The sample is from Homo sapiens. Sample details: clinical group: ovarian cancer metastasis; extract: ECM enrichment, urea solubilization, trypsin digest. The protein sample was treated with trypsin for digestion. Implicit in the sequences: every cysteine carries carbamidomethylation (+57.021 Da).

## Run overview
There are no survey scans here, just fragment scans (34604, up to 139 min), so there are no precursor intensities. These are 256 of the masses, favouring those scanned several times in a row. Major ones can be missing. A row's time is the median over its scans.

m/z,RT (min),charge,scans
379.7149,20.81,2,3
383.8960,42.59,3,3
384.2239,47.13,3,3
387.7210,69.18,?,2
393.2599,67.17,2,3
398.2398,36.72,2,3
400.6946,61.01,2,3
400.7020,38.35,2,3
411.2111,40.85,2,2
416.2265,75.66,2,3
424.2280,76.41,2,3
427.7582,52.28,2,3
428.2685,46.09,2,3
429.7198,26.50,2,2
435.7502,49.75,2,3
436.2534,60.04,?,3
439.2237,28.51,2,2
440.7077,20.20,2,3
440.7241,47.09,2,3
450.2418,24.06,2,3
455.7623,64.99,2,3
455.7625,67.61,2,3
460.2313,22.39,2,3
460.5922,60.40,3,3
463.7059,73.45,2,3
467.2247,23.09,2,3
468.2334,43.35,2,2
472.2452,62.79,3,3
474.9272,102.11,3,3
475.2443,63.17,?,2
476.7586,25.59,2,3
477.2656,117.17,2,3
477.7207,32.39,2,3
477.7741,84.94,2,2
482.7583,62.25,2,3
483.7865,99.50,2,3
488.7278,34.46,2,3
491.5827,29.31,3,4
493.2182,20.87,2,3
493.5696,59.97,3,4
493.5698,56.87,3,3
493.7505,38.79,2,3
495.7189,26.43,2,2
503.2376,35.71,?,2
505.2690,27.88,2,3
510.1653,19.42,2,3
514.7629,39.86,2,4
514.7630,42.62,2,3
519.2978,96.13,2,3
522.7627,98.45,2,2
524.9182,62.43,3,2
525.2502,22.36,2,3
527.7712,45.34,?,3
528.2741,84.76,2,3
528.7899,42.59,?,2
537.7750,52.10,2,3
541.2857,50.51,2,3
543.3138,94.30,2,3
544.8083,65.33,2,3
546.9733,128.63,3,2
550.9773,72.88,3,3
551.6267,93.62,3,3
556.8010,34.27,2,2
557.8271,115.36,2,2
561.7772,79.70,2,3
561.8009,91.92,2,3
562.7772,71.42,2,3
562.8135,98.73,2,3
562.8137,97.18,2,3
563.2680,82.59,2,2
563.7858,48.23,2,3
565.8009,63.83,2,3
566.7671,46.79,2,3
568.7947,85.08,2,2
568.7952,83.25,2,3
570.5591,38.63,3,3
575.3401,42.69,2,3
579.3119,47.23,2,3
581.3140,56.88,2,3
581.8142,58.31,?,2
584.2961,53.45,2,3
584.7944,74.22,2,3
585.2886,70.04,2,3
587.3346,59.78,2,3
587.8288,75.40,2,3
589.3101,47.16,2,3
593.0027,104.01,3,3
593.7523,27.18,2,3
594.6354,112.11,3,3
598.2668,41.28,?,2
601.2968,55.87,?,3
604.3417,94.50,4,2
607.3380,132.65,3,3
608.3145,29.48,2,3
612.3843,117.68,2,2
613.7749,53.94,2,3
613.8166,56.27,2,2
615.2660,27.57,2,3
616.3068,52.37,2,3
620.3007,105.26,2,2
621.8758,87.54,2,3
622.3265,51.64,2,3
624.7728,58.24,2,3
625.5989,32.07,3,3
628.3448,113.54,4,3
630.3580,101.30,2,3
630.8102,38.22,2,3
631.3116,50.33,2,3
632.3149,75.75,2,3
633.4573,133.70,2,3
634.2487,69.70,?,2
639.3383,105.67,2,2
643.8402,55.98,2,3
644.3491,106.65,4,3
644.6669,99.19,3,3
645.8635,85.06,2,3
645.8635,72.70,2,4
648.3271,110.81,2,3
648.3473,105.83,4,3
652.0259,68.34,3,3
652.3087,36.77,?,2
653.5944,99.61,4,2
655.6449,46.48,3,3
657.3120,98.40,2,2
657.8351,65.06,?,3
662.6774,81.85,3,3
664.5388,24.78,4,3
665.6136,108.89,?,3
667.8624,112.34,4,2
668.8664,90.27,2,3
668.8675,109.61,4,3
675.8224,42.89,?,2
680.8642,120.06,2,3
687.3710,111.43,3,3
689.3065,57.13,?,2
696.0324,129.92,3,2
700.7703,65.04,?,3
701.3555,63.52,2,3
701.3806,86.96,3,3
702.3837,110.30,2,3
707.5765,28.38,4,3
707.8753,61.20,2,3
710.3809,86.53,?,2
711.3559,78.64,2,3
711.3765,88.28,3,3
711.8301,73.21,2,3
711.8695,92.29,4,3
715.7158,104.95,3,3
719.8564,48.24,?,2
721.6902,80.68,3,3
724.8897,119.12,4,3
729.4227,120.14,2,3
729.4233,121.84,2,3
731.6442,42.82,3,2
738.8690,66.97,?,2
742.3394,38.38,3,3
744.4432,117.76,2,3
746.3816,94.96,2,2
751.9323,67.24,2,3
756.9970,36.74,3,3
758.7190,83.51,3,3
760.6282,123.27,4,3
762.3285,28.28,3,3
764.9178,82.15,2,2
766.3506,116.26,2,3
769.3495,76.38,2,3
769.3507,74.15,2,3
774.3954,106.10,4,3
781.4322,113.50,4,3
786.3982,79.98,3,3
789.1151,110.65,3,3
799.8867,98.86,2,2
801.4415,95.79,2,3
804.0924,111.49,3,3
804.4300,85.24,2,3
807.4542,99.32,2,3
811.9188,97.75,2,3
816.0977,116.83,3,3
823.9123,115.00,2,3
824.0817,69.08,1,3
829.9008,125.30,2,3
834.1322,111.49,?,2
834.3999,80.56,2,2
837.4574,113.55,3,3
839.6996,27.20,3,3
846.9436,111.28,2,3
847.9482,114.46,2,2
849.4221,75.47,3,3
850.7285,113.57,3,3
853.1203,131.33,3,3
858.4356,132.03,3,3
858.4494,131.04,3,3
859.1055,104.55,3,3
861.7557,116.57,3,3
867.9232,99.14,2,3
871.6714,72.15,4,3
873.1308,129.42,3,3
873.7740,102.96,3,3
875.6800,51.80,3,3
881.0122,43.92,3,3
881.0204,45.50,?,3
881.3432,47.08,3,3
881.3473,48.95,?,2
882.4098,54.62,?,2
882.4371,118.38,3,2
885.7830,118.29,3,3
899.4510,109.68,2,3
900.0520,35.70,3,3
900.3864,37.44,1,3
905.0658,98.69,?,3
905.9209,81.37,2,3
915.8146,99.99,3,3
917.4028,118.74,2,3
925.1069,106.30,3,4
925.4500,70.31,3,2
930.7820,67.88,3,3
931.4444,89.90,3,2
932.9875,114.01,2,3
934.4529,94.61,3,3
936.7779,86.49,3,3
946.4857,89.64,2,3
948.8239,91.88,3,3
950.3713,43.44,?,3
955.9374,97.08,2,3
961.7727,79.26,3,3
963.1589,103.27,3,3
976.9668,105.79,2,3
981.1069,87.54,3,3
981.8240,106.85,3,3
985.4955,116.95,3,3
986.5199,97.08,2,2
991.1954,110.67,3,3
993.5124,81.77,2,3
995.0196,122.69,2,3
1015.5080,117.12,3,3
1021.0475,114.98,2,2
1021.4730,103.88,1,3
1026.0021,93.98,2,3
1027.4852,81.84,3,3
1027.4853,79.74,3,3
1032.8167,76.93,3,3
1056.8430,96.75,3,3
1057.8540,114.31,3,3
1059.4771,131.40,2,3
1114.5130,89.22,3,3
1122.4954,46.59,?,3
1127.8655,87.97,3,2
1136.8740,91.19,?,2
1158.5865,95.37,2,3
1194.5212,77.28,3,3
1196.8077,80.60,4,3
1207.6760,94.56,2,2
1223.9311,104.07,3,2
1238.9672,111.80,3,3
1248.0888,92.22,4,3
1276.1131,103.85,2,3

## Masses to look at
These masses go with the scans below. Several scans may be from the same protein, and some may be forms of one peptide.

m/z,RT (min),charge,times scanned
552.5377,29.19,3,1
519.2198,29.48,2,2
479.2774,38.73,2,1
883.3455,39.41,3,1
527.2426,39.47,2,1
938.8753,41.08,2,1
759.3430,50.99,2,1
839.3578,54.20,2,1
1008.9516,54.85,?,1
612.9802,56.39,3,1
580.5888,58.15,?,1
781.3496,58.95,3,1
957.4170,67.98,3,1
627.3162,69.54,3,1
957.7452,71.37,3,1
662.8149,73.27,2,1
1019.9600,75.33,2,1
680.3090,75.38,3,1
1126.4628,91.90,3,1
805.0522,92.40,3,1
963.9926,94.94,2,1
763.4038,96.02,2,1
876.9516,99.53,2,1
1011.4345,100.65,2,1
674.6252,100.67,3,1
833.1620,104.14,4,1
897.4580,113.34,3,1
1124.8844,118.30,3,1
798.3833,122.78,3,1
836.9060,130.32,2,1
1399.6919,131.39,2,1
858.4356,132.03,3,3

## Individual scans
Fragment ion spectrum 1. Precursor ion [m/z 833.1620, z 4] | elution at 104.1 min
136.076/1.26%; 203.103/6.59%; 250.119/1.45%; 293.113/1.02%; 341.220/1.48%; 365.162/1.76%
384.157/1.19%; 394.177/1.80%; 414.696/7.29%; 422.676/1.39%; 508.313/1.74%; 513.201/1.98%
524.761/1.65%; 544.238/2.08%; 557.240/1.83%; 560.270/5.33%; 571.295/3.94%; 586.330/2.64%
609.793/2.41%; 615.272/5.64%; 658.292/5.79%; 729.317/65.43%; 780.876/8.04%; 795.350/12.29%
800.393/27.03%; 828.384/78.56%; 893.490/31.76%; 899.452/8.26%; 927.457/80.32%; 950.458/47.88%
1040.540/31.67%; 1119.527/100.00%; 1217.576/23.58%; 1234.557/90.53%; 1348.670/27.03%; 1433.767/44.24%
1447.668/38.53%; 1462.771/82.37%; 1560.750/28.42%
Peak identities:
y9: 1119.53
y10: 1234.56
b8: 927.46
b7: 828.38
b6: 729.32
y12: 1447.67
b9: 1040.54
y13: 1560.75
a7: 800.39
y6: 795.35
y13²⁺: 780.88
b7²⁺: 414.70
y5: 658.29
b5: 615.27
y9²⁺: 560.27
b10²⁺: 571.30
b4: 544.24
y4: 557.24
y3: 394.18
b6²⁺: 365.16
int(ILN): 341.22
immonium Y: 136.08
Proposed sequence: REEEANVVLTGTVEEILNVDPVQHTYSCK [99%]

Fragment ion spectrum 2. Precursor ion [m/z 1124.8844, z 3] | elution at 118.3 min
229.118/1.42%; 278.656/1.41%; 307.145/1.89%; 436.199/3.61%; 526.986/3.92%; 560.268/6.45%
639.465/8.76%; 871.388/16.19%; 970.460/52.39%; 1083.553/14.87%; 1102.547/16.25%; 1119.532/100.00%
Peak identities:
y9: 1119.53
b8: 970.46
b7: 871.39
b9: 1083.55
y9²⁺: 560.27
b7²⁺: 436.20
y2: 307.15
int(VE): 229.12
Proposed sequence: [+43.0058]-REEEANVVLTGTVEEILNVDPVQHTYSCK [35%]

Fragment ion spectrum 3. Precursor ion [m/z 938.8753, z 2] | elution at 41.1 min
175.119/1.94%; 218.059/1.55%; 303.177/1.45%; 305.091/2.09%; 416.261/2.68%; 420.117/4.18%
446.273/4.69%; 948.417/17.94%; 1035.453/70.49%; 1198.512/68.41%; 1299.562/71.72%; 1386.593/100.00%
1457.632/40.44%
Peak identities:
y11: 1386.59
y10: 1299.56
y8: 1035.45
y9: 1198.51
y12: 1457.63
y7: 948.42
b4: 420.12
y3: 416.26
b3: 305.09
y1: 175.12
b2: 218.06
y2: 303.18
Proposed sequence: CGSDASTYSNECELQR [99%]

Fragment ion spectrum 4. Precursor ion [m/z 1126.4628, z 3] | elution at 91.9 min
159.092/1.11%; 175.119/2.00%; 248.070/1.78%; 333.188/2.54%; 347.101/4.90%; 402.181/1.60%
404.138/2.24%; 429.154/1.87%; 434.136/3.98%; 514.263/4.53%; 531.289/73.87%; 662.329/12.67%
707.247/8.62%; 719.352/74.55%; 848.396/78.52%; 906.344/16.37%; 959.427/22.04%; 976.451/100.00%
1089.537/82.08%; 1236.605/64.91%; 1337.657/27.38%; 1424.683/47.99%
Peak identities:
y9: 976.45
y10: 1089.54
y8: 848.40
y7: 719.35
y5: 531.29
y11: 1236.61
y13: 1424.68
y12: 1337.66
y9-NH3: 959.43
b8: 906.34
y6: 662.33
b6: 707.25
int(CGE): 347.10
y5-NH3: 514.26
b4: 434.14
y3: 333.19
int(CGW): 404.14
y1: 175.12
int(GPNC): 429.15
b2: 248.07
int(CIQ): 402.18
immonium W: 159.09
Proposed sequence: SCGECIQAGPNCGWCTN[+0.9840]STFLQEGMPTSAR [45%] / SCGECIQAGPN[+0.9840]CGWCTNSTFLQEGMPTSAR [40%]

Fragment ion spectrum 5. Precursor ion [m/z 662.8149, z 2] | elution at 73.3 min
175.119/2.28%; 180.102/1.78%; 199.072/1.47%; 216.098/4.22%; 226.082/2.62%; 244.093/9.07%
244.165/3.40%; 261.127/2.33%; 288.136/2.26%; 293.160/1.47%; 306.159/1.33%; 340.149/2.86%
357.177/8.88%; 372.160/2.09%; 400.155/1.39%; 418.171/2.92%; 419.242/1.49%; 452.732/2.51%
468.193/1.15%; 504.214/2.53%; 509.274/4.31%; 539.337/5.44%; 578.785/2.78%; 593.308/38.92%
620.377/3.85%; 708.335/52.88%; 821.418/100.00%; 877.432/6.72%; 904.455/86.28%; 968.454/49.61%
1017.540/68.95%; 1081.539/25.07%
Peak identities:
y7: 821.42
y8-CH4SO: 904.46
y9-CH4SO: 1017.54
y6: 708.34
y8: 968.45
y5: 593.31
y9: 1081.54
b2: 244.09
b3: 357.18
a2: 216.10
b3-NH3: 340.15
b2-H2O: 226.08
b4: 504.21
int(LM[+15.9949]): 261.13
y1: 175.12
y3: 419.24
y2: 306.16
Proposed sequence: NELM[+15.9949]LN[+0.9840]SSLMR [99%]

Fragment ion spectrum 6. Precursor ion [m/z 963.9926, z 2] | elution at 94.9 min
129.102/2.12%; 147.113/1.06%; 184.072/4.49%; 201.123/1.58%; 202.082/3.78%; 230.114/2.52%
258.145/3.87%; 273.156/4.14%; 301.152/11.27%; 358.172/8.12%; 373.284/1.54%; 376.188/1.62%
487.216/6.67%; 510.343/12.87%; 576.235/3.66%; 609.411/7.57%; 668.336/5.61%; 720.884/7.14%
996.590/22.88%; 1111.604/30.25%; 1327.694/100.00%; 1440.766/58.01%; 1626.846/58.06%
Peak identities:
y12: 1327.69
y15: 1626.85
y13: 1440.77
y10: 1111.60
y9: 996.59
y4: 510.34
b3: 301.15
b4: 358.17
y5: 609.41
y13²⁺: 720.88
b5: 487.22
b2-H2O: 184.07
a3: 273.16
b2: 202.08
y1-H2O: 129.10
int(LS): 201.12
y3: 373.28
y1: 147.11
Proposed sequence: [+43.0058]-SAVGELSEDSSNVVHLIK [85%]

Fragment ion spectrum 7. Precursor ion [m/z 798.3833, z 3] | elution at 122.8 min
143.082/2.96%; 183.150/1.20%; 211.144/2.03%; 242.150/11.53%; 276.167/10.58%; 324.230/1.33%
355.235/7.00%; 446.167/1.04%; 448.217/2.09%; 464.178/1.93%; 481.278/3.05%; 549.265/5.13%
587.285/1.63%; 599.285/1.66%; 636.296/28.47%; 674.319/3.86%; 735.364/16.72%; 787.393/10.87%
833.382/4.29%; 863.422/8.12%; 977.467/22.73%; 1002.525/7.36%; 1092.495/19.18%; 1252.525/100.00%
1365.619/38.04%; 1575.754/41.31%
Peak identities:
y11: 1252.53
y14: 1575.75
y12: 1365.62
y6: 636.30
y9: 977.47
y10: 1092.50
y7: 735.36
b2: 242.15
y2: 276.17
y8: 863.42
b3: 355.24
y5: 549.27
b5-H2O: 481.28
b1: 143.08
y4: 448.22
int(PL): 211.14
int(PLICD): 599.29
int(PLI): 324.23
int(PL-CO): 183.15
Proposed sequence: [+43.0058]-VVISGFGDPLICDNQVSTGDTR [90%]

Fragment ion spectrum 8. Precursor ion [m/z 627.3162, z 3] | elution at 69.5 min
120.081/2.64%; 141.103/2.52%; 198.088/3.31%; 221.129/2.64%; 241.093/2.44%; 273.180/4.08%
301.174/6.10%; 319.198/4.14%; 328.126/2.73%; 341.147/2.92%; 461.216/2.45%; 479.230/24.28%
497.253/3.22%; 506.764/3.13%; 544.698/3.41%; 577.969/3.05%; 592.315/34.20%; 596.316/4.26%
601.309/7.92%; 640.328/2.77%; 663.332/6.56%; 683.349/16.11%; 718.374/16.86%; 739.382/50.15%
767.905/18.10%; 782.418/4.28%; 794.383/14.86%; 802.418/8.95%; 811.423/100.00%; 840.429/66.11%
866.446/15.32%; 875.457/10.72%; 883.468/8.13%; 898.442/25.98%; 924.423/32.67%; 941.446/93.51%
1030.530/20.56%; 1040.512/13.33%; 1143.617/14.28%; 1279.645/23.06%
Peak identities:
y15²⁺: 811.42
b9: 941.45
y7: 840.43
y6: 739.38
y5: 592.32
b9-NH3: 924.42
y4: 479.23
y12: 1279.65
y14²⁺: 767.91
y13²⁺: 718.37
y16-H2O²⁺: 866.45
b10: 1040.51
y16²⁺: 875.46
y15-H2O²⁺: 802.42
b5: 601.31
y3: 319.20
int(PGAD): 341.15
y12²⁺: 640.33
b3-H2O: 328.13
immonium F: 120.08
y4-H2O: 461.22
b2-H2O: 241.09
Proposed sequence: [+43.0058]-SQSVRPGADVTFICTAK [90%]

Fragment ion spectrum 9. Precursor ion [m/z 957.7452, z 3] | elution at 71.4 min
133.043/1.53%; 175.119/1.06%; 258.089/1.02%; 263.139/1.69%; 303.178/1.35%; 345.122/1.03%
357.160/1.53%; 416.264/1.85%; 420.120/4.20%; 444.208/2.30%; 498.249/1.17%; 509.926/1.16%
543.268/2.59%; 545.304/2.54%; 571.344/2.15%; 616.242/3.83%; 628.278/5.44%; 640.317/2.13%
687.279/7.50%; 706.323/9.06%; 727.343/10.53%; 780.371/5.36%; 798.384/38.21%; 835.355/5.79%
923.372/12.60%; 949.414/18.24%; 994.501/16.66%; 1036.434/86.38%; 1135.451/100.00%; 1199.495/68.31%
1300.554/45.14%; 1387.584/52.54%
Relative to scan 3, this peptide measures about 994.48 Da heavier. Recurring here: that scan's y1, y2 and y3.
Peak identities:
y8: 1036.43
y9: 1199.50
y11: 1387.58
y10: 1300.55
b8: 798.38
y7: 949.41
b10: 994.50
b7: 727.34
b6: 628.28
b8-H2O: 780.37
int(CGSD): 420.12
int(PVCGSD): 616.24
y4: 545.30
int(PCPSVV): 640.32
y3: 416.26
immonium C(cam): 133.04
int(PVC): 357.16
y2: 303.18
y1: 175.12
b3: 345.12
int(PC): 258.09
Proposed sequence: SPCPSVVAPVCGSDASTYSN[+0.9840]ECELQR [60%]

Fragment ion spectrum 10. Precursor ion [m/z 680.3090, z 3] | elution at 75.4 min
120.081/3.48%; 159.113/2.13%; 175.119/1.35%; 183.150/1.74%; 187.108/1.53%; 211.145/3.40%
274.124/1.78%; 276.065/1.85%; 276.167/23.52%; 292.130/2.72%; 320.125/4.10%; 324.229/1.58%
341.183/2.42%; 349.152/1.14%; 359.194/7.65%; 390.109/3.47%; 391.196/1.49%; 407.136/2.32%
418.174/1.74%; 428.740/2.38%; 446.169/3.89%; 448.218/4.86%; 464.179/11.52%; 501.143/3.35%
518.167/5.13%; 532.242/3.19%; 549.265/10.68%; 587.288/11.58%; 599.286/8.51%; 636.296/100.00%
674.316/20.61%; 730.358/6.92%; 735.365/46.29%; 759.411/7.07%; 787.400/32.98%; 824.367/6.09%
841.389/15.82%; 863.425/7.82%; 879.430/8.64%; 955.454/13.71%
Compared with scan 7, this peptide measures about 354.22 Da lighter. Recurring here: that scan's y2, y4, y5, y6, y7 and y8.
Peak identities:
y6: 636.30
y7: 735.37
b8: 787.40
y2: 276.17
b7: 674.32
b5: 464.18
y5: 549.27
int(PLICD): 599.29
y8: 863.43
a8: 759.41
int(CDNQ): 518.17
y4: 448.22
int(FGD): 320.13
b5-H2O: 446.17
immonium F: 120.08
int(CDN): 390.11
int(PL): 211.15
y5-NH3: 532.24
b3: 292.13
int(VS-CO): 159.11
int(CD): 276.07
int(IC): 274.12
int(PL-CO): 183.15
int(PLI): 324.23
int(VS): 187.11
y3: 391.20
y1: 175.12
b4: 349.15
Proposed sequence: SGFGDPLICDNQVSTGDTR [99%]

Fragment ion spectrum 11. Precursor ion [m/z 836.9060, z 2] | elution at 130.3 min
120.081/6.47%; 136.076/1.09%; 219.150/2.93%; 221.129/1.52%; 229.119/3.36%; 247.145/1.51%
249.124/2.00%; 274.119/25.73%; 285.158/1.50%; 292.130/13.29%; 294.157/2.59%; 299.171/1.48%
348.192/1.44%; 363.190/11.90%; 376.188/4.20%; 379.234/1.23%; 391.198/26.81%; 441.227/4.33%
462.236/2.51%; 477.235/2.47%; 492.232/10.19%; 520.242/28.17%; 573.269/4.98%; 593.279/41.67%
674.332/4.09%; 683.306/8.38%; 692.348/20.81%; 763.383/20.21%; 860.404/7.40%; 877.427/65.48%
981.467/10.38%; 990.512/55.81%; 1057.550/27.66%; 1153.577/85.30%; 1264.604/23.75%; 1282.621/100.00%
Peak identities:
y11: 1282.62
y10: 1153.58
y8: 877.43
y9: 990.51
y5: 593.28
b4: 520.24
b3: 391.20
b2-H2O: 274.12
y11-H2O: 1264.60
y6: 692.35
y7: 763.38
b2: 292.13
y3: 363.19
b8: 981.47
y4: 492.23
b5: 683.31
y8-NH3: 860.40
immonium F: 120.08
int(FVE): 376.19
y6-H2O: 674.33
int(VE): 229.12
int(FV-CO): 219.15
int(YLNA): 462.24
int(FV): 247.15
int(NAV): 285.16
int(LNA): 299.17
immonium Y: 136.08
Proposed sequence: [+43.0058]-TFVEYLNAVTESEK [90%]

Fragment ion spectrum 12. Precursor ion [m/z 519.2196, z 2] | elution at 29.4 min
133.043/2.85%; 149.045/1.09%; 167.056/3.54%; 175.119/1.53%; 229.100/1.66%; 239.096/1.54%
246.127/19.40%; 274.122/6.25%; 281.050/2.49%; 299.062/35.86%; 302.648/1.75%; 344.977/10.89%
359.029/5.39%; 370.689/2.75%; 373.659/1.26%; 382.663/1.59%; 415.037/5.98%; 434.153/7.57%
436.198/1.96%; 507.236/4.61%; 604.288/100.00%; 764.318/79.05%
Peak identities:
y5: 604.29
y6: 764.32
a2: 246.13
b3: 434.15
b2: 274.12
y4: 507.24
a1: 133.04
y3: 436.20
y5²⁺: 302.65
y6²⁺: 382.66
y1: 175.12
y6-H2O²⁺: 373.66
Proposed sequence: CLCPATCR [99%]

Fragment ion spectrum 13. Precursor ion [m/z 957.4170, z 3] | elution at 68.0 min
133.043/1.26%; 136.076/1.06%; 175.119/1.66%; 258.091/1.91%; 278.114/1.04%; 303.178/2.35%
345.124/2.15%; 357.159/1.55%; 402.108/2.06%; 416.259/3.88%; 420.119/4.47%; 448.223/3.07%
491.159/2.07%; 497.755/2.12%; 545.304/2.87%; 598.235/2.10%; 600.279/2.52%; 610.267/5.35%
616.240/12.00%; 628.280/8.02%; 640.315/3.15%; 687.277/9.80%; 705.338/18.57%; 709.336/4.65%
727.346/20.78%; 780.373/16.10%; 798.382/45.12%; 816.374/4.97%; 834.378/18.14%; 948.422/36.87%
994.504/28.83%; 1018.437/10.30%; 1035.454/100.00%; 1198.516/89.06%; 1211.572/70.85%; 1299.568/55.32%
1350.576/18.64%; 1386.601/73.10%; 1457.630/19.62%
Relative to scan 3, the neutral mass is about 993.49 Da heavier. The peaks in common include scan 3's y2, y3, y7, y8, y9, y10, y11 and y12.
Peak identities:
y8: 1035.45
y9: 1198.52
y11: 1386.60
y10: 1299.57
b8: 798.38
y7: 948.42
b10: 994.50
b7: 727.35
y12: 1457.63
y5: 705.34
y6: 834.38
b8-H2O: 780.37
int(PVCGSD): 616.24
y8-NH3: 1018.44
b6: 628.28
b6-H2O: 610.27
y6-H2O: 816.37
b7-H2O: 709.34
int(CGSD): 420.12
y3: 416.26
int(PCPSVV): 640.32
y4: 545.30
a6: 600.28
y2: 303.18
b3: 345.12
int(SNEC): 491.16
int(PC): 258.09
y1: 175.12
int(PVC): 357.16
immonium C(cam): 133.04
immonium Y: 136.08
Proposed sequence: SPCPSVVAPVCGSDASTYSNECELQR [99%]

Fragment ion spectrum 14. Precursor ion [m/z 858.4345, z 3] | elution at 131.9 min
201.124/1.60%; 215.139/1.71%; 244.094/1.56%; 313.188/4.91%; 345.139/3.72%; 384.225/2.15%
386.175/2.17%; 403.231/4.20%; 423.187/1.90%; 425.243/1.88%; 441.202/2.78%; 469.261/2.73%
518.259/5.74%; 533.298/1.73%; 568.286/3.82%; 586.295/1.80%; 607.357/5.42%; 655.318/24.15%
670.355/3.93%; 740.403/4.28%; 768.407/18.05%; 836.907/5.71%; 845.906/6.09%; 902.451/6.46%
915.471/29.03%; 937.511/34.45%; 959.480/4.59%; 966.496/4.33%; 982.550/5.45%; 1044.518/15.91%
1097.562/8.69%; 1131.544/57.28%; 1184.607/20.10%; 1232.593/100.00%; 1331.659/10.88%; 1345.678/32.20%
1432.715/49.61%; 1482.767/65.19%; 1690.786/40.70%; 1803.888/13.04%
Peak identities:
y10: 1232.59
y9: 1131.54
y12: 1432.72
y14: 1690.79
y11: 1345.68
y7: 915.47
y5: 655.32
y6: 768.41
y8: 1044.52
y15: 1803.89
y15²⁺: 902.45
y14²⁺: 845.91
y4: 518.26
y14-H2O²⁺: 836.91
y3: 403.23
int(LT): 215.14
b2: 201.12
Proposed sequence: VTQNLTLIEESLTSEFIHDIDR [90%]

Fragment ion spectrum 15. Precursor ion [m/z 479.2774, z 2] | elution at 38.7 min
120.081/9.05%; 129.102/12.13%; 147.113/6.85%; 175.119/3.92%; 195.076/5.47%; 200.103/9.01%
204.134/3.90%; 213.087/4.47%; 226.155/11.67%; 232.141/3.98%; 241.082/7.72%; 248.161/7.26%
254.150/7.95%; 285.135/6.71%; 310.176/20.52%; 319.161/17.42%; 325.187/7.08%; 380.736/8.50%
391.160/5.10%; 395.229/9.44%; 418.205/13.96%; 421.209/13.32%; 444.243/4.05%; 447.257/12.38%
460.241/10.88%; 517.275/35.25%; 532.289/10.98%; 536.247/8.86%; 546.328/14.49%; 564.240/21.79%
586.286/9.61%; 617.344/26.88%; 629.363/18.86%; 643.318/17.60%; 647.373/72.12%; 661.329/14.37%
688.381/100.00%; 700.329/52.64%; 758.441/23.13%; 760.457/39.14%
Peak identities: -
Proposed sequence: no reliable match

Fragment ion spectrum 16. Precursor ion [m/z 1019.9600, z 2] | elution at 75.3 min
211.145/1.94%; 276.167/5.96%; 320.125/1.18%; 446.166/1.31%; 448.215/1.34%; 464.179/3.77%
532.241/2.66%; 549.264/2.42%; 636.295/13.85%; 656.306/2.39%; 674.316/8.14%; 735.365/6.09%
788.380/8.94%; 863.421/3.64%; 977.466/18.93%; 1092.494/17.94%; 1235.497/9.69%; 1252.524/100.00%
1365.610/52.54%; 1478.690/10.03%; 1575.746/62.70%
Same neutral mass as scan 10, at another charge and at about the same time. The peaks in common include scan 10's b5, b7, y2, y4, y5, y6, y7 and y8.
Peak identities:
y11: 1252.52
y14: 1575.75
y12: 1365.61
y9: 977.47
y10: 1092.49
y6: 636.30
y13: 1478.69
y11-NH3: 1235.50
y14²⁺: 788.38
b7: 674.32
y7: 735.37
y2: 276.17
b5: 464.18
y8: 863.42
y5-NH3: 532.24
y5: 549.26
b7-H2O: 656.31
int(PL): 211.15
y4: 448.22
b5-H2O: 446.17
int(FGD): 320.13
Proposed sequence: SGFGDPLICDNQVSTGDTR [99%]

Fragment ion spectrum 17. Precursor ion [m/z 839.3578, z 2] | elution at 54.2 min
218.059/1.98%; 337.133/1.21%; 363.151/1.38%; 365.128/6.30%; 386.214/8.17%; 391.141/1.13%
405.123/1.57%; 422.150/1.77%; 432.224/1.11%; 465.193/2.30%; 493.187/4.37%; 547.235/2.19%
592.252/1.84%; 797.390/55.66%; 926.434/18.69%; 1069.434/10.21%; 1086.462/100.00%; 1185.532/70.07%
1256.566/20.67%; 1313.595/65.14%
Peak identities:
y10: 1086.46
y11: 1185.53
y13: 1313.60
y8: 797.39
y12: 1256.57
y9: 926.43
y10-NH3: 1069.43
y4: 386.21
b3: 365.13
b5: 493.19
a5: 465.19
b2: 218.06
b6: 592.25
b4: 422.15
a3: 337.13
Proposed sequence: CGFGAVCEPNAEGPGR [99%]

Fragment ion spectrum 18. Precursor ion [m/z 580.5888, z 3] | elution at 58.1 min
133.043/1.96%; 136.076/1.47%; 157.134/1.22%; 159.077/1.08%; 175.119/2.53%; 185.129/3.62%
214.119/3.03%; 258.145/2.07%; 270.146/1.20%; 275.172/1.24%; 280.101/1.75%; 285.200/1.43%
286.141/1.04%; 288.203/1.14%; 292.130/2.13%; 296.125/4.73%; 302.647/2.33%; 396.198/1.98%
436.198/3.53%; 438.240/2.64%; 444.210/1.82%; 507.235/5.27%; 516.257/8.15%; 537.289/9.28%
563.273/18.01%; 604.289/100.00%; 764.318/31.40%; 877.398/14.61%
Compared with scan 12, the neutral mass is about 702.32 Da heavier. The peaks in common include scan 12's y1, y3, y4, y5, y5²⁺ and y6.
Peak identities:
y5: 604.29
y6: 764.32
y7: 877.40
y4: 507.24
y3: 436.20
y1: 175.12
y5²⁺: 302.65
immonium C(cam): 133.04
b5: 444.21
int(PAT): 270.15
b2: 159.08
int(DGL): 286.14
Proposed sequence: SADGLTASCLCPATCR [99%]

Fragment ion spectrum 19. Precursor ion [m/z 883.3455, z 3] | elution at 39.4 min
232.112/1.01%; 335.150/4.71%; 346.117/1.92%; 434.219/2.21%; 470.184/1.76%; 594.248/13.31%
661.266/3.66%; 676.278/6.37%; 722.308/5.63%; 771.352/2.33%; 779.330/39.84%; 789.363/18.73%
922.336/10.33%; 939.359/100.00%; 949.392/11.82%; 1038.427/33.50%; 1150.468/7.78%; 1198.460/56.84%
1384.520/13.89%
Peak identities:
y7: 939.36
y9: 1198.46
y6: 779.33
y8: 1038.43
b7: 789.36
y11: 1384.52
y4: 594.25
b8: 949.39
y7-NH3: 922.34
b10: 1150.47
b6: 676.28
y5: 722.31
y2: 335.15
b12²⁺: 661.27
b7-H2O: 771.35
y3: 434.22
int(CGQ): 346.12
y7²⁺: 470.18
Proposed sequence: KEN[+0.9840]SSEICSNNGECVCGQCVCR [90%]

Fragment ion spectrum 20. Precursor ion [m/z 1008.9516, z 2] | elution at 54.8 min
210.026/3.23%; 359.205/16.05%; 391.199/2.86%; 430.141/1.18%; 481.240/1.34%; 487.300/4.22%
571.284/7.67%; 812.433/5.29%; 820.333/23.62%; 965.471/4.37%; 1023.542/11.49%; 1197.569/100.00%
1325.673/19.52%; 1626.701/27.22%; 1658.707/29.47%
Peak identities:
y11: 1197.57
b15: 1658.71
y15: 1626.70
b7: 820.33
y3: 359.21
y5: 571.28
y8: 812.43
b3: 391.20
int(DGPC): 430.14
Proposed sequence: KFDGPCDPCQGALPDPSR [90%]

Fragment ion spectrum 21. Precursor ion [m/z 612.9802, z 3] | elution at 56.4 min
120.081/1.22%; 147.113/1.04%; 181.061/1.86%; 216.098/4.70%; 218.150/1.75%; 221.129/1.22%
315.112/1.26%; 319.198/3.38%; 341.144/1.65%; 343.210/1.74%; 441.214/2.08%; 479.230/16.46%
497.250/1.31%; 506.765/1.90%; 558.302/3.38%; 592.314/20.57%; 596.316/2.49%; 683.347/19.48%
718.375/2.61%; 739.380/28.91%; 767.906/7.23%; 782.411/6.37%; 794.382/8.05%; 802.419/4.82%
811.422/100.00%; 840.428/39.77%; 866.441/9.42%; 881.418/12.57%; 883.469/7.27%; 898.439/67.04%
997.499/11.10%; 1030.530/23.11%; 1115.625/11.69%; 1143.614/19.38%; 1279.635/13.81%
Against scan 8, the neutral mass is about 43.01 Da lighter. The peaks in common include that scan's y4, y5, y6, y7, y12, y13²⁺, y14²⁺ and y15²⁺. Moved by the same mass: that scan's b5 to 558.30, b9 to 898.44, b10 to 997.50.
Peak identities:
y15²⁺: 811.42
b9: 898.44
y7: 840.43
y6: 739.38
y5: 592.31
y4: 479.23
y12: 1279.64
b9-NH3: 881.42
b10: 997.50
y16-H2O²⁺: 866.44
y14²⁺: 767.91
y15-H2O²⁺: 802.42
b2: 216.10
y3: 319.20
b5: 558.30
y13²⁺: 718.38
b9-NH3²⁺: 441.21
y2: 218.15
int(SVR): 343.21
int(PGAD): 341.14
immonium F: 120.08
y1: 147.11
Proposed sequence: SQSVRPGADVTFICTAK [99%]

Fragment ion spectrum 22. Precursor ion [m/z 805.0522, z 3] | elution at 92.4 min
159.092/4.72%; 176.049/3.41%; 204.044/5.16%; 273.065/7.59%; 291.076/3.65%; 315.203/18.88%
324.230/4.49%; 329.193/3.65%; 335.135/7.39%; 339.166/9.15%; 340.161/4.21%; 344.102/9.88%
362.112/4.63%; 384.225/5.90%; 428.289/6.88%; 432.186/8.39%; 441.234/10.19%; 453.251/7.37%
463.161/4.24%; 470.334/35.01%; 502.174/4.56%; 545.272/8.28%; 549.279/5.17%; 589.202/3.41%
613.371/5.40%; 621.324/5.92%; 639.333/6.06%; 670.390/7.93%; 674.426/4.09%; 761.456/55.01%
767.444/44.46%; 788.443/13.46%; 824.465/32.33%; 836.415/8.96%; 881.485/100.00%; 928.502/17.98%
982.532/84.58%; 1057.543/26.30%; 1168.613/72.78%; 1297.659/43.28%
Peak identities:
y10: 881.49
y11: 982.53
y12: 1168.61
y8: 767.44
y13: 1297.66
y9: 824.47
y3: 315.20
int(PTLE): 441.23
b3-H2O: 344.10
y7: 670.39
b2-H2O: 273.07
y4: 428.29
int(PTPTLE): 639.33
y8²⁺: 384.23
y6: 613.37
b1: 204.04
immonium W: 159.09
b3: 362.11
b5-H2O: 502.17
b4: 463.16
int(PGGQ): 340.16
b2: 291.08
b6-H2O: 589.20
a1: 176.05
Proposed sequence: [+43.0058]-CSATGSPTPTLEWTGGPGGQLPAK [90%]

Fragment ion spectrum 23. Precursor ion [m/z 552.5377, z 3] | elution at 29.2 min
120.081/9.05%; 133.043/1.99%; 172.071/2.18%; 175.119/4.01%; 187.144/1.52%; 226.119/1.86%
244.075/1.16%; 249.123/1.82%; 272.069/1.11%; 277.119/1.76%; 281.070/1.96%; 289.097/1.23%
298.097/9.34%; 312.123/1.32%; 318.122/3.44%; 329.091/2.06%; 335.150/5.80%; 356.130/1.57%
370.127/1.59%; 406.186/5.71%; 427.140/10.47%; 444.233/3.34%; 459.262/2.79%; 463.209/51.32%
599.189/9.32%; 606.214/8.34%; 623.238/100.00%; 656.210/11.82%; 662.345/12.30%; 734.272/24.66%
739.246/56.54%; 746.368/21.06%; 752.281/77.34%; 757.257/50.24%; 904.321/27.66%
Peak identities:
y5: 623.24
y6: 752.28
b7-H2O: 739.25
y4: 463.21
b7: 757.26
b8: 904.32
y6-H2O: 734.27
b6: 656.21
b3: 427.14
b2: 298.10
b5: 599.19
immonium F: 120.08
y5-NH3: 606.21
y2: 335.15
y3: 406.19
y1: 175.12
y2-NH3: 318.12
a1: 133.04
int(TF): 249.12
int(FE): 277.12
b7-H2O²⁺: 370.13
y5²⁺: 312.12
int(CGA): 289.10
Proposed sequence: CHEGN[+0.9840]GTFECGACR [98%]

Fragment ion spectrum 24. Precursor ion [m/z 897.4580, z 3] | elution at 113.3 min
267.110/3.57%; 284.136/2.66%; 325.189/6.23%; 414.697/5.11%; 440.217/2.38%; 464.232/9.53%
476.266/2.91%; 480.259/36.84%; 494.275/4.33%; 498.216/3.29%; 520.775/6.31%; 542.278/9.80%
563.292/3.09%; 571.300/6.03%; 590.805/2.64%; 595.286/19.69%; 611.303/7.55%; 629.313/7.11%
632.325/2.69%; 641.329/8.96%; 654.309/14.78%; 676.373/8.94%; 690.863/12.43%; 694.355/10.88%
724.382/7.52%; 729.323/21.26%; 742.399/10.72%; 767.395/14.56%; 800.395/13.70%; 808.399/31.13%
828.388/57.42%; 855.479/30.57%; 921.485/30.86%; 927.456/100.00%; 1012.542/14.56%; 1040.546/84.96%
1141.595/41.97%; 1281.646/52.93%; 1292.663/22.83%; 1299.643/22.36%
Against scan 1, the neutral mass is about 639.27 Da lighter. The peaks in common include that scan's b6, b7, b7²⁺, b8, b9 and b10²⁺. Shifted by that mass: scan 1's y9 to 480.26 (y4 here), y10 to 595.29 (y5 here), y12 to 808.40 (y7 here), y13 to 921.49 (y8 here).
Peak identities:
b8: 927.46
b9: 1040.55
b7: 828.39
b12-H2O: 1281.65
b10: 1141.60
y4: 480.26
y7: 808.40
y8: 921.49
y11: 1292.66
b6: 729.32
y5: 595.29
a9: 1012.54
a7: 800.40
b13-H2O²⁺: 690.86
y6: 694.36
b8²⁺: 464.23
b12-H2O²⁺: 641.33
b9²⁺: 520.78
int(PVQ): 325.19
b10²⁺: 571.30
b7²⁺: 414.70
y2-NH3: 267.11
y2: 284.14
b11-H2O²⁺: 590.81
int(DPVQ): 440.22
Proposed sequence: REEEANVVLTGTVEEILNVDPVQH [99%]

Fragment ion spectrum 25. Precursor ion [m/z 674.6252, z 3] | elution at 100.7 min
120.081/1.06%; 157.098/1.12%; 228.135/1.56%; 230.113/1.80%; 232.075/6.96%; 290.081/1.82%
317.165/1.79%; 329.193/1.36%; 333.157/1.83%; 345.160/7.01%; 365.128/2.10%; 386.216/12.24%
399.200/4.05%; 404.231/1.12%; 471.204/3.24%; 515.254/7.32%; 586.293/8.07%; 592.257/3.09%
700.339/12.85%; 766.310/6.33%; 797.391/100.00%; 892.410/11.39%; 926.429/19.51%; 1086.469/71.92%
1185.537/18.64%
Relative to scan 17, the neutral mass is about 344.15 Da heavier. The peaks in common include that scan's y4, y8, y9, y10 and y11. Shifted by that mass: scan 17's b4 to 766.31 (b7 here).
Peak identities:
y8: 797.39
y10: 1086.47
y9: 926.43
y11: 1185.54
y7: 700.34
y4: 386.22
y6: 586.29
y5: 515.25
b3: 345.16
b2: 232.08
b7: 766.31
y8²⁺: 399.20
int(CGF): 365.13
int(GFGA): 333.16
int(CE): 290.08
a3: 317.17
int(GAV): 228.14
y3: 329.19
immonium F: 120.08
Proposed sequence: [+43.0058]-GMLCGFGAVCEPNAEGPGR [85%]

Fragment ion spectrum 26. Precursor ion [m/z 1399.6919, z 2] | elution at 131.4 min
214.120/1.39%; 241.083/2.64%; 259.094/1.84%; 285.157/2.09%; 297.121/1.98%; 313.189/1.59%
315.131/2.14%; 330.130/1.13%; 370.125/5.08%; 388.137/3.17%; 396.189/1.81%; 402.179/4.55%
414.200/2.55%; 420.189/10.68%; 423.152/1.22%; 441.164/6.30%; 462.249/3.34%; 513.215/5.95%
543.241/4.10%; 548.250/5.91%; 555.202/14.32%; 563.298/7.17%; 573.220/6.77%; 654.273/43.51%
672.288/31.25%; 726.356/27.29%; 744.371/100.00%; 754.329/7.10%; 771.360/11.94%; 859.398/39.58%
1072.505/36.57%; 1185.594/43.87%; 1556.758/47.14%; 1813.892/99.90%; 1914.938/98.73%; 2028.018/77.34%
Peak identities:
y6: 744.37
y16: 1813.89
y17: 1914.94
y18: 2028.02
y13: 1556.76
y10: 1185.59
b6-H2O: 654.27
y7: 859.40
y9: 1072.51
b6: 672.29
y6-H2O: 726.36
b5-H2O: 555.20
b7: 771.36
y3: 420.19
int(PVQHT): 563.30
b7-NH3: 754.33
b5: 573.22
b4-H2O: 441.16
y4: 548.25
b3-H2O: 370.13
y3-H2O: 402.18
int(PVQH): 462.25
b3: 388.14
b2-H2O: 241.08
int(EANV): 414.20
int(EAN): 315.13
int(ANV): 285.16
int(EAN-H2O): 297.12
b2: 259.09
int(NVV): 313.19
int(NV): 214.12
int(EEA): 330.13
Proposed sequence: EEEANVVLTGTVEEILNVDPVQHTY [99%]

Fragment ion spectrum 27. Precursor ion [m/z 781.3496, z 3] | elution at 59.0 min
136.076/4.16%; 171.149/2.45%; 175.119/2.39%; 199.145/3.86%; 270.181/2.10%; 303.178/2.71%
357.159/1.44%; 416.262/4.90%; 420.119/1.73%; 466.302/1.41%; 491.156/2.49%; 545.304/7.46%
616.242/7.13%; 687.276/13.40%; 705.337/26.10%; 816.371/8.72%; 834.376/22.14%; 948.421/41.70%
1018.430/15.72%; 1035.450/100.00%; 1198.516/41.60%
Relative to scan 3, this peptide measures about 465.29 Da heavier. Recurring here: that scan's y1, y2, y3, y7, y8 and y9.
Peak identities:
y8: 1035.45
y7: 948.42
y9: 1198.52
y5: 705.34
y6: 834.38
y8-NH3: 1018.43
y6-H2O: 816.37
y4: 545.30
int(PVCGSD): 616.24
y3: 416.26
immonium Y: 136.08
b2: 199.15
y2: 303.18
int(SNEC): 491.16
a2: 171.15
y1: 175.12
b3: 270.18
int(CGSD): 420.12
int(PVC): 357.16
b5: 466.30
Proposed sequence: VVAPVCGSDASTYSNECELQR [99%]

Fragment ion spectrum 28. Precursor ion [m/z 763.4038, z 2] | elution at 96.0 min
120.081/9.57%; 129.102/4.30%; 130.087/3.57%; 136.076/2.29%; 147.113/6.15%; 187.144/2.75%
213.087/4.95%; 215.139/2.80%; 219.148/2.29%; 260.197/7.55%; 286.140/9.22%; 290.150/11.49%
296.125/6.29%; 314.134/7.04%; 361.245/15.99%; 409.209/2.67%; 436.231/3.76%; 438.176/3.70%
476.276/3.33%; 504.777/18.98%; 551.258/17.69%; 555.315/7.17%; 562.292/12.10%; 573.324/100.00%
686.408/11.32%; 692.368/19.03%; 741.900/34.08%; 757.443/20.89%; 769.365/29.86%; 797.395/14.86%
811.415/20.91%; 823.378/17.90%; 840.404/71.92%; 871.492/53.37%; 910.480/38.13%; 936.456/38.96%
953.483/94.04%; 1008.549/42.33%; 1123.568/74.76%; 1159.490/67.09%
Peak identities:
y5: 573.32
b8: 953.48
y10: 1123.57
b7: 840.40
y8: 871.49
y9: 1008.55
b8-NH3: 936.46
b6: 769.37
y7: 757.44
y12²⁺: 692.37
y9²⁺: 504.78
b7-NH3: 823.38
y3: 361.25
y10²⁺: 562.29
b2: 290.15
y6: 686.41
immonium F: 120.08
y2: 260.20
y5-H2O: 555.32
int(PDT): 314.13
int(PDT-H2O): 296.13
y1: 147.11
int(PD): 213.09
y1-H2O: 129.10
int(HNAL): 436.23
int(DHNA): 438.18
y1-NH3: 130.09
y4: 476.28
int(TL): 215.14
int(TL-CO): 187.14
Proposed sequence: [+43.0058]-VFLDHNALPDTLK [90%]

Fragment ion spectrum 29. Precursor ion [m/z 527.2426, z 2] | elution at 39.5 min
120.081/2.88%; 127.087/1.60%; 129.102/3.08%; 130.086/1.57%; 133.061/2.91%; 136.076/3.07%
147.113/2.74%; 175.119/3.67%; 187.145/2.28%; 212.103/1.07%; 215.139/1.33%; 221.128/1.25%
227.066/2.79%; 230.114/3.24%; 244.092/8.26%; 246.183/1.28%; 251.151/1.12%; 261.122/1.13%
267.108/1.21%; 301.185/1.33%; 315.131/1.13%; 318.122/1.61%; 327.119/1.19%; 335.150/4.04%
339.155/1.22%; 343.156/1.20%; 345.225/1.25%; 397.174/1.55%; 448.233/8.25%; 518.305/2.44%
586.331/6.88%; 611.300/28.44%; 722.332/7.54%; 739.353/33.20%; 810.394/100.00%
Peak identities:
y6: 810.39
y5: 739.35
y4: 611.30
b2: 244.09
y3: 448.23
y5-NH3: 722.33
y2: 335.15
y1: 175.12
immonium Y: 136.08
b2-NH3: 227.07
y2-NH3: 318.12
b3: 315.13
Proposed sequence: DQAQYLCR [99%]

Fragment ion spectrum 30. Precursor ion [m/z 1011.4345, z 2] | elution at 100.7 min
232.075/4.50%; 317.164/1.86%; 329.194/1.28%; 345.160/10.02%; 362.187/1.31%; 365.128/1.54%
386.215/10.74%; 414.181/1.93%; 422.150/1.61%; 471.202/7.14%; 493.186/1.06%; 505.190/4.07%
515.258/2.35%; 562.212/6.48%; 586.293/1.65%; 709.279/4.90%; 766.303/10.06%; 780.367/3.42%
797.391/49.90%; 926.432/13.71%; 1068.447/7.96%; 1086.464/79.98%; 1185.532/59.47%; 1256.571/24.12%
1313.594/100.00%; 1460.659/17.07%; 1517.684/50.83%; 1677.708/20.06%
The same neutral mass as scan 25, at another charge and at about the same time. Recurring here: that scan's y3, y4, y5, y6, y8, y9, y10 and y11.
Peak identities:
y13: 1313.59
y10: 1086.46
y11: 1185.53
y15: 1517.68
y8: 797.39
y12: 1256.57
y16: 1677.71
y14: 1460.66
y9: 926.43
y4: 386.22
b7: 766.30
b3: 345.16
y10-H2O: 1068.45
b5: 562.21
b6: 709.28
b2: 232.08
b4: 505.19
y8-NH3: 780.37
y5: 515.26
a3: 317.16
y6: 586.29
int(CGFG): 422.15
int(CGF): 365.13
y3: 329.19
Proposed sequence: [+43.0058]-GMLCGFGAVCEPNAEGPGR [85%]

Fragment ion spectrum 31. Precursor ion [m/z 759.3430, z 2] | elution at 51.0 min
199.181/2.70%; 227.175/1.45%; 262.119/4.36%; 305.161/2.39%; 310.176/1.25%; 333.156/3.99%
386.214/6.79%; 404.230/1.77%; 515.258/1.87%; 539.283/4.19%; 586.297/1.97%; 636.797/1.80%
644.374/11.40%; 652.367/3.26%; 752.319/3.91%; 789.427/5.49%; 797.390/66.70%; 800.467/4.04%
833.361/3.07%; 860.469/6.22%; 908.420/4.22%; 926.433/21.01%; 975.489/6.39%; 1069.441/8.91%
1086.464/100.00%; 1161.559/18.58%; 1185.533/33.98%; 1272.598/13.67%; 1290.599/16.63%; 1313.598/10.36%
Relative to scan 17, this peptide measures about 160.03 Da lighter. The peaks in common include that scan's y4, y8, y9, y10, y11 and y13. Shifted by that mass: scan 17's b4 to 262.12 (b3 here), b5 to 333.16 (b4 here).
Peak identities:
y10: 1086.46
y8: 797.39
y11: 1185.53
y9: 926.43
y13: 1313.60
y10-NH3: 1069.44
y4: 386.21
b3: 262.12
y9-H2O: 908.42
b4: 333.16
a4: 305.16
y6: 586.30
y5: 515.26
Proposed sequence: GFGAVCEPNAEGPGR [99%]

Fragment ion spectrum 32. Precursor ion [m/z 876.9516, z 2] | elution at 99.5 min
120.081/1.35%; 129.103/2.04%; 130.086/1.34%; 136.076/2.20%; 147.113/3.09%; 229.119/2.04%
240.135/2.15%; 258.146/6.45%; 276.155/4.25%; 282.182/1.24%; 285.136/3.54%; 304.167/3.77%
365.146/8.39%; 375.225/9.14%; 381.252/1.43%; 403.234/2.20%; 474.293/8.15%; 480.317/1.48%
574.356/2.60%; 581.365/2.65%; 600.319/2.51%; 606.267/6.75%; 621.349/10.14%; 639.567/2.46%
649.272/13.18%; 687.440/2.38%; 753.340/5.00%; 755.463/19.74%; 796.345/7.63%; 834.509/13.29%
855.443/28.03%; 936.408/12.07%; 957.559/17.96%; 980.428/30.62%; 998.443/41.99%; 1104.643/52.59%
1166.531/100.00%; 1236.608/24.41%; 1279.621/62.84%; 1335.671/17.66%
Peak identities:
b10: 1166.53
b11: 1279.62
y10: 1104.64
b8: 998.44
b8-H2O: 980.43
y7: 755.46
y9: 957.56
b5: 649.27
y11²⁺: 621.35
y3: 375.23
b3: 365.15
y4: 474.29
b6: 796.35
y2-H2O: 258.15
y2: 276.16
int(FH): 285.14
y1: 147.11
immonium Y: 136.08
int(VE): 229.12
y1-H2O: 129.10
int(PALVV): 480.32
int(PALV): 381.25
immonium F: 120.08
y1-NH3: 130.09
int(PAL): 282.18
Proposed sequence: [+43.0058]-TYGFHFTTPALVVEK [90%]

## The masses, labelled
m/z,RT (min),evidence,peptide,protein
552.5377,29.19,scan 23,CHEGN[+0.9840]GTFECGACR,ITGB1
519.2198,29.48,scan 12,CLCPATCR,AGRN
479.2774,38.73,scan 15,not assigned,-
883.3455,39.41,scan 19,KEN[+0.9840]SSEICSNNGECVCGQCVCR,ITGB1
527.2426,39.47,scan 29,DQAQYLCR,HSPG2
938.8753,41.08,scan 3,CGSDASTYSNECELQR,AGRN
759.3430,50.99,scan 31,GFGAVCEPNAEGPGR,AGRN
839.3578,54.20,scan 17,CGFGAVCEPNAEGPGR,AGRN
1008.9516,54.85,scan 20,KFDGPCDPCQGALPDPSR,AGRN
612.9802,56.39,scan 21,SQSVRPGADVTFICTAK,HSPG2
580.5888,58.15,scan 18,SADGLTASCLCPATCR,AGRN
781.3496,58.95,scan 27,VVAPVCGSDASTYSNECELQR,AGRN
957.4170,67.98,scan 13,SPCPSVVAPVCGSDASTYSNECELQR,AGRN
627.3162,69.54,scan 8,[+43.0058]-SQSVRPGADVTFICTAK,HSPG2
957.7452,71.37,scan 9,SPCPSVVAPVCGSDASTYSN[+0.9840]ECELQR (uncertain),"AGRN, if the peptide is right"
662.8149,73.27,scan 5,NELM[+15.9949]LN[+0.9840]SSLMR,AGRN
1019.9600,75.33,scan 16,SGFGDPLICDNQVSTGDTR,AGRN
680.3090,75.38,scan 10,SGFGDPLICDNQVSTGDTR,AGRN
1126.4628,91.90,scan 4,SCGECIQAGPNCGWCTN[+0.9840]STFLQEGMPTSAR (uncertain),ITGB1
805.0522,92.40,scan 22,[+43.0058]-CSATGSPTPTLEWTGGPGGQLPAK,HSPG2
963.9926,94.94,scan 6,[+43.0058]-SAVGELSEDSSNVVHLIK,ITGB2
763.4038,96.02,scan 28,[+43.0058]-VFLDHNALPDTLK,ITGB2
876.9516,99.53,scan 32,[+43.0058]-TYGFHFTTPALVVEK,DYNC1LI2
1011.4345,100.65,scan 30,[+43.0058]-GMLCGFGAVCEPNAEGPGR,AGRN
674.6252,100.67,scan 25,[+43.0058]-GMLCGFGAVCEPNAEGPGR,AGRN
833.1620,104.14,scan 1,REEEANVVLTGTVEEILNVDPVQHTYSCK,AGRN
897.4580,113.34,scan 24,REEEANVVLTGTVEEILNVDPVQH,AGRN
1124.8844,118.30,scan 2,[+43.0058]-REEEANVVLTGTVEEILNVDPVQHTYSCK (only a guess),"AGRN, if the peptide is right"
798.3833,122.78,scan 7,[+43.0058]-VVISGFGDPLICDNQVSTGDTR,AGRN
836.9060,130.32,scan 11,[+43.0058]-TFVEYLNAVTESEK,a variant or close relative of AGRN
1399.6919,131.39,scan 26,EEEANVVLTGTVEEILNVDPVQHTY,AGRN
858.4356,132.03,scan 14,VTQNLTLIEESLTSEFIHDIDR,SERPINF1

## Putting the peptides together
- Scans 1, 3, 5, 7, 10, 11, 12, 13, 16, 17, 18, 20, 24, 25, 26, 27, 30 and 31: 16 peptides of Agrin (AGRN, O00468) or of its close relatives. Scans 2 and 9 may belong here too.
- Scans 4, 19 and 23: 3 peptides of Integrin beta-1 (ITGB1, P05556). These scans cover residues 34-63, 477-490 and 518-539 of its 798 residues.
- Scans 6 and 28: 2 peptides of Integrin beta-2 (ITGB2, P05107). These scans cover residues 340-357 and 367-379 of its 769 residues.
- Scans 8, 21, 22 and 29: 3 peptides of Basement membrane-specific heparan sulfate proteoglycan core protein (HSPG2, P98160). These scans cover residues 1780-1796, 1887-1910 and 1927-1934 of its 4391 residues.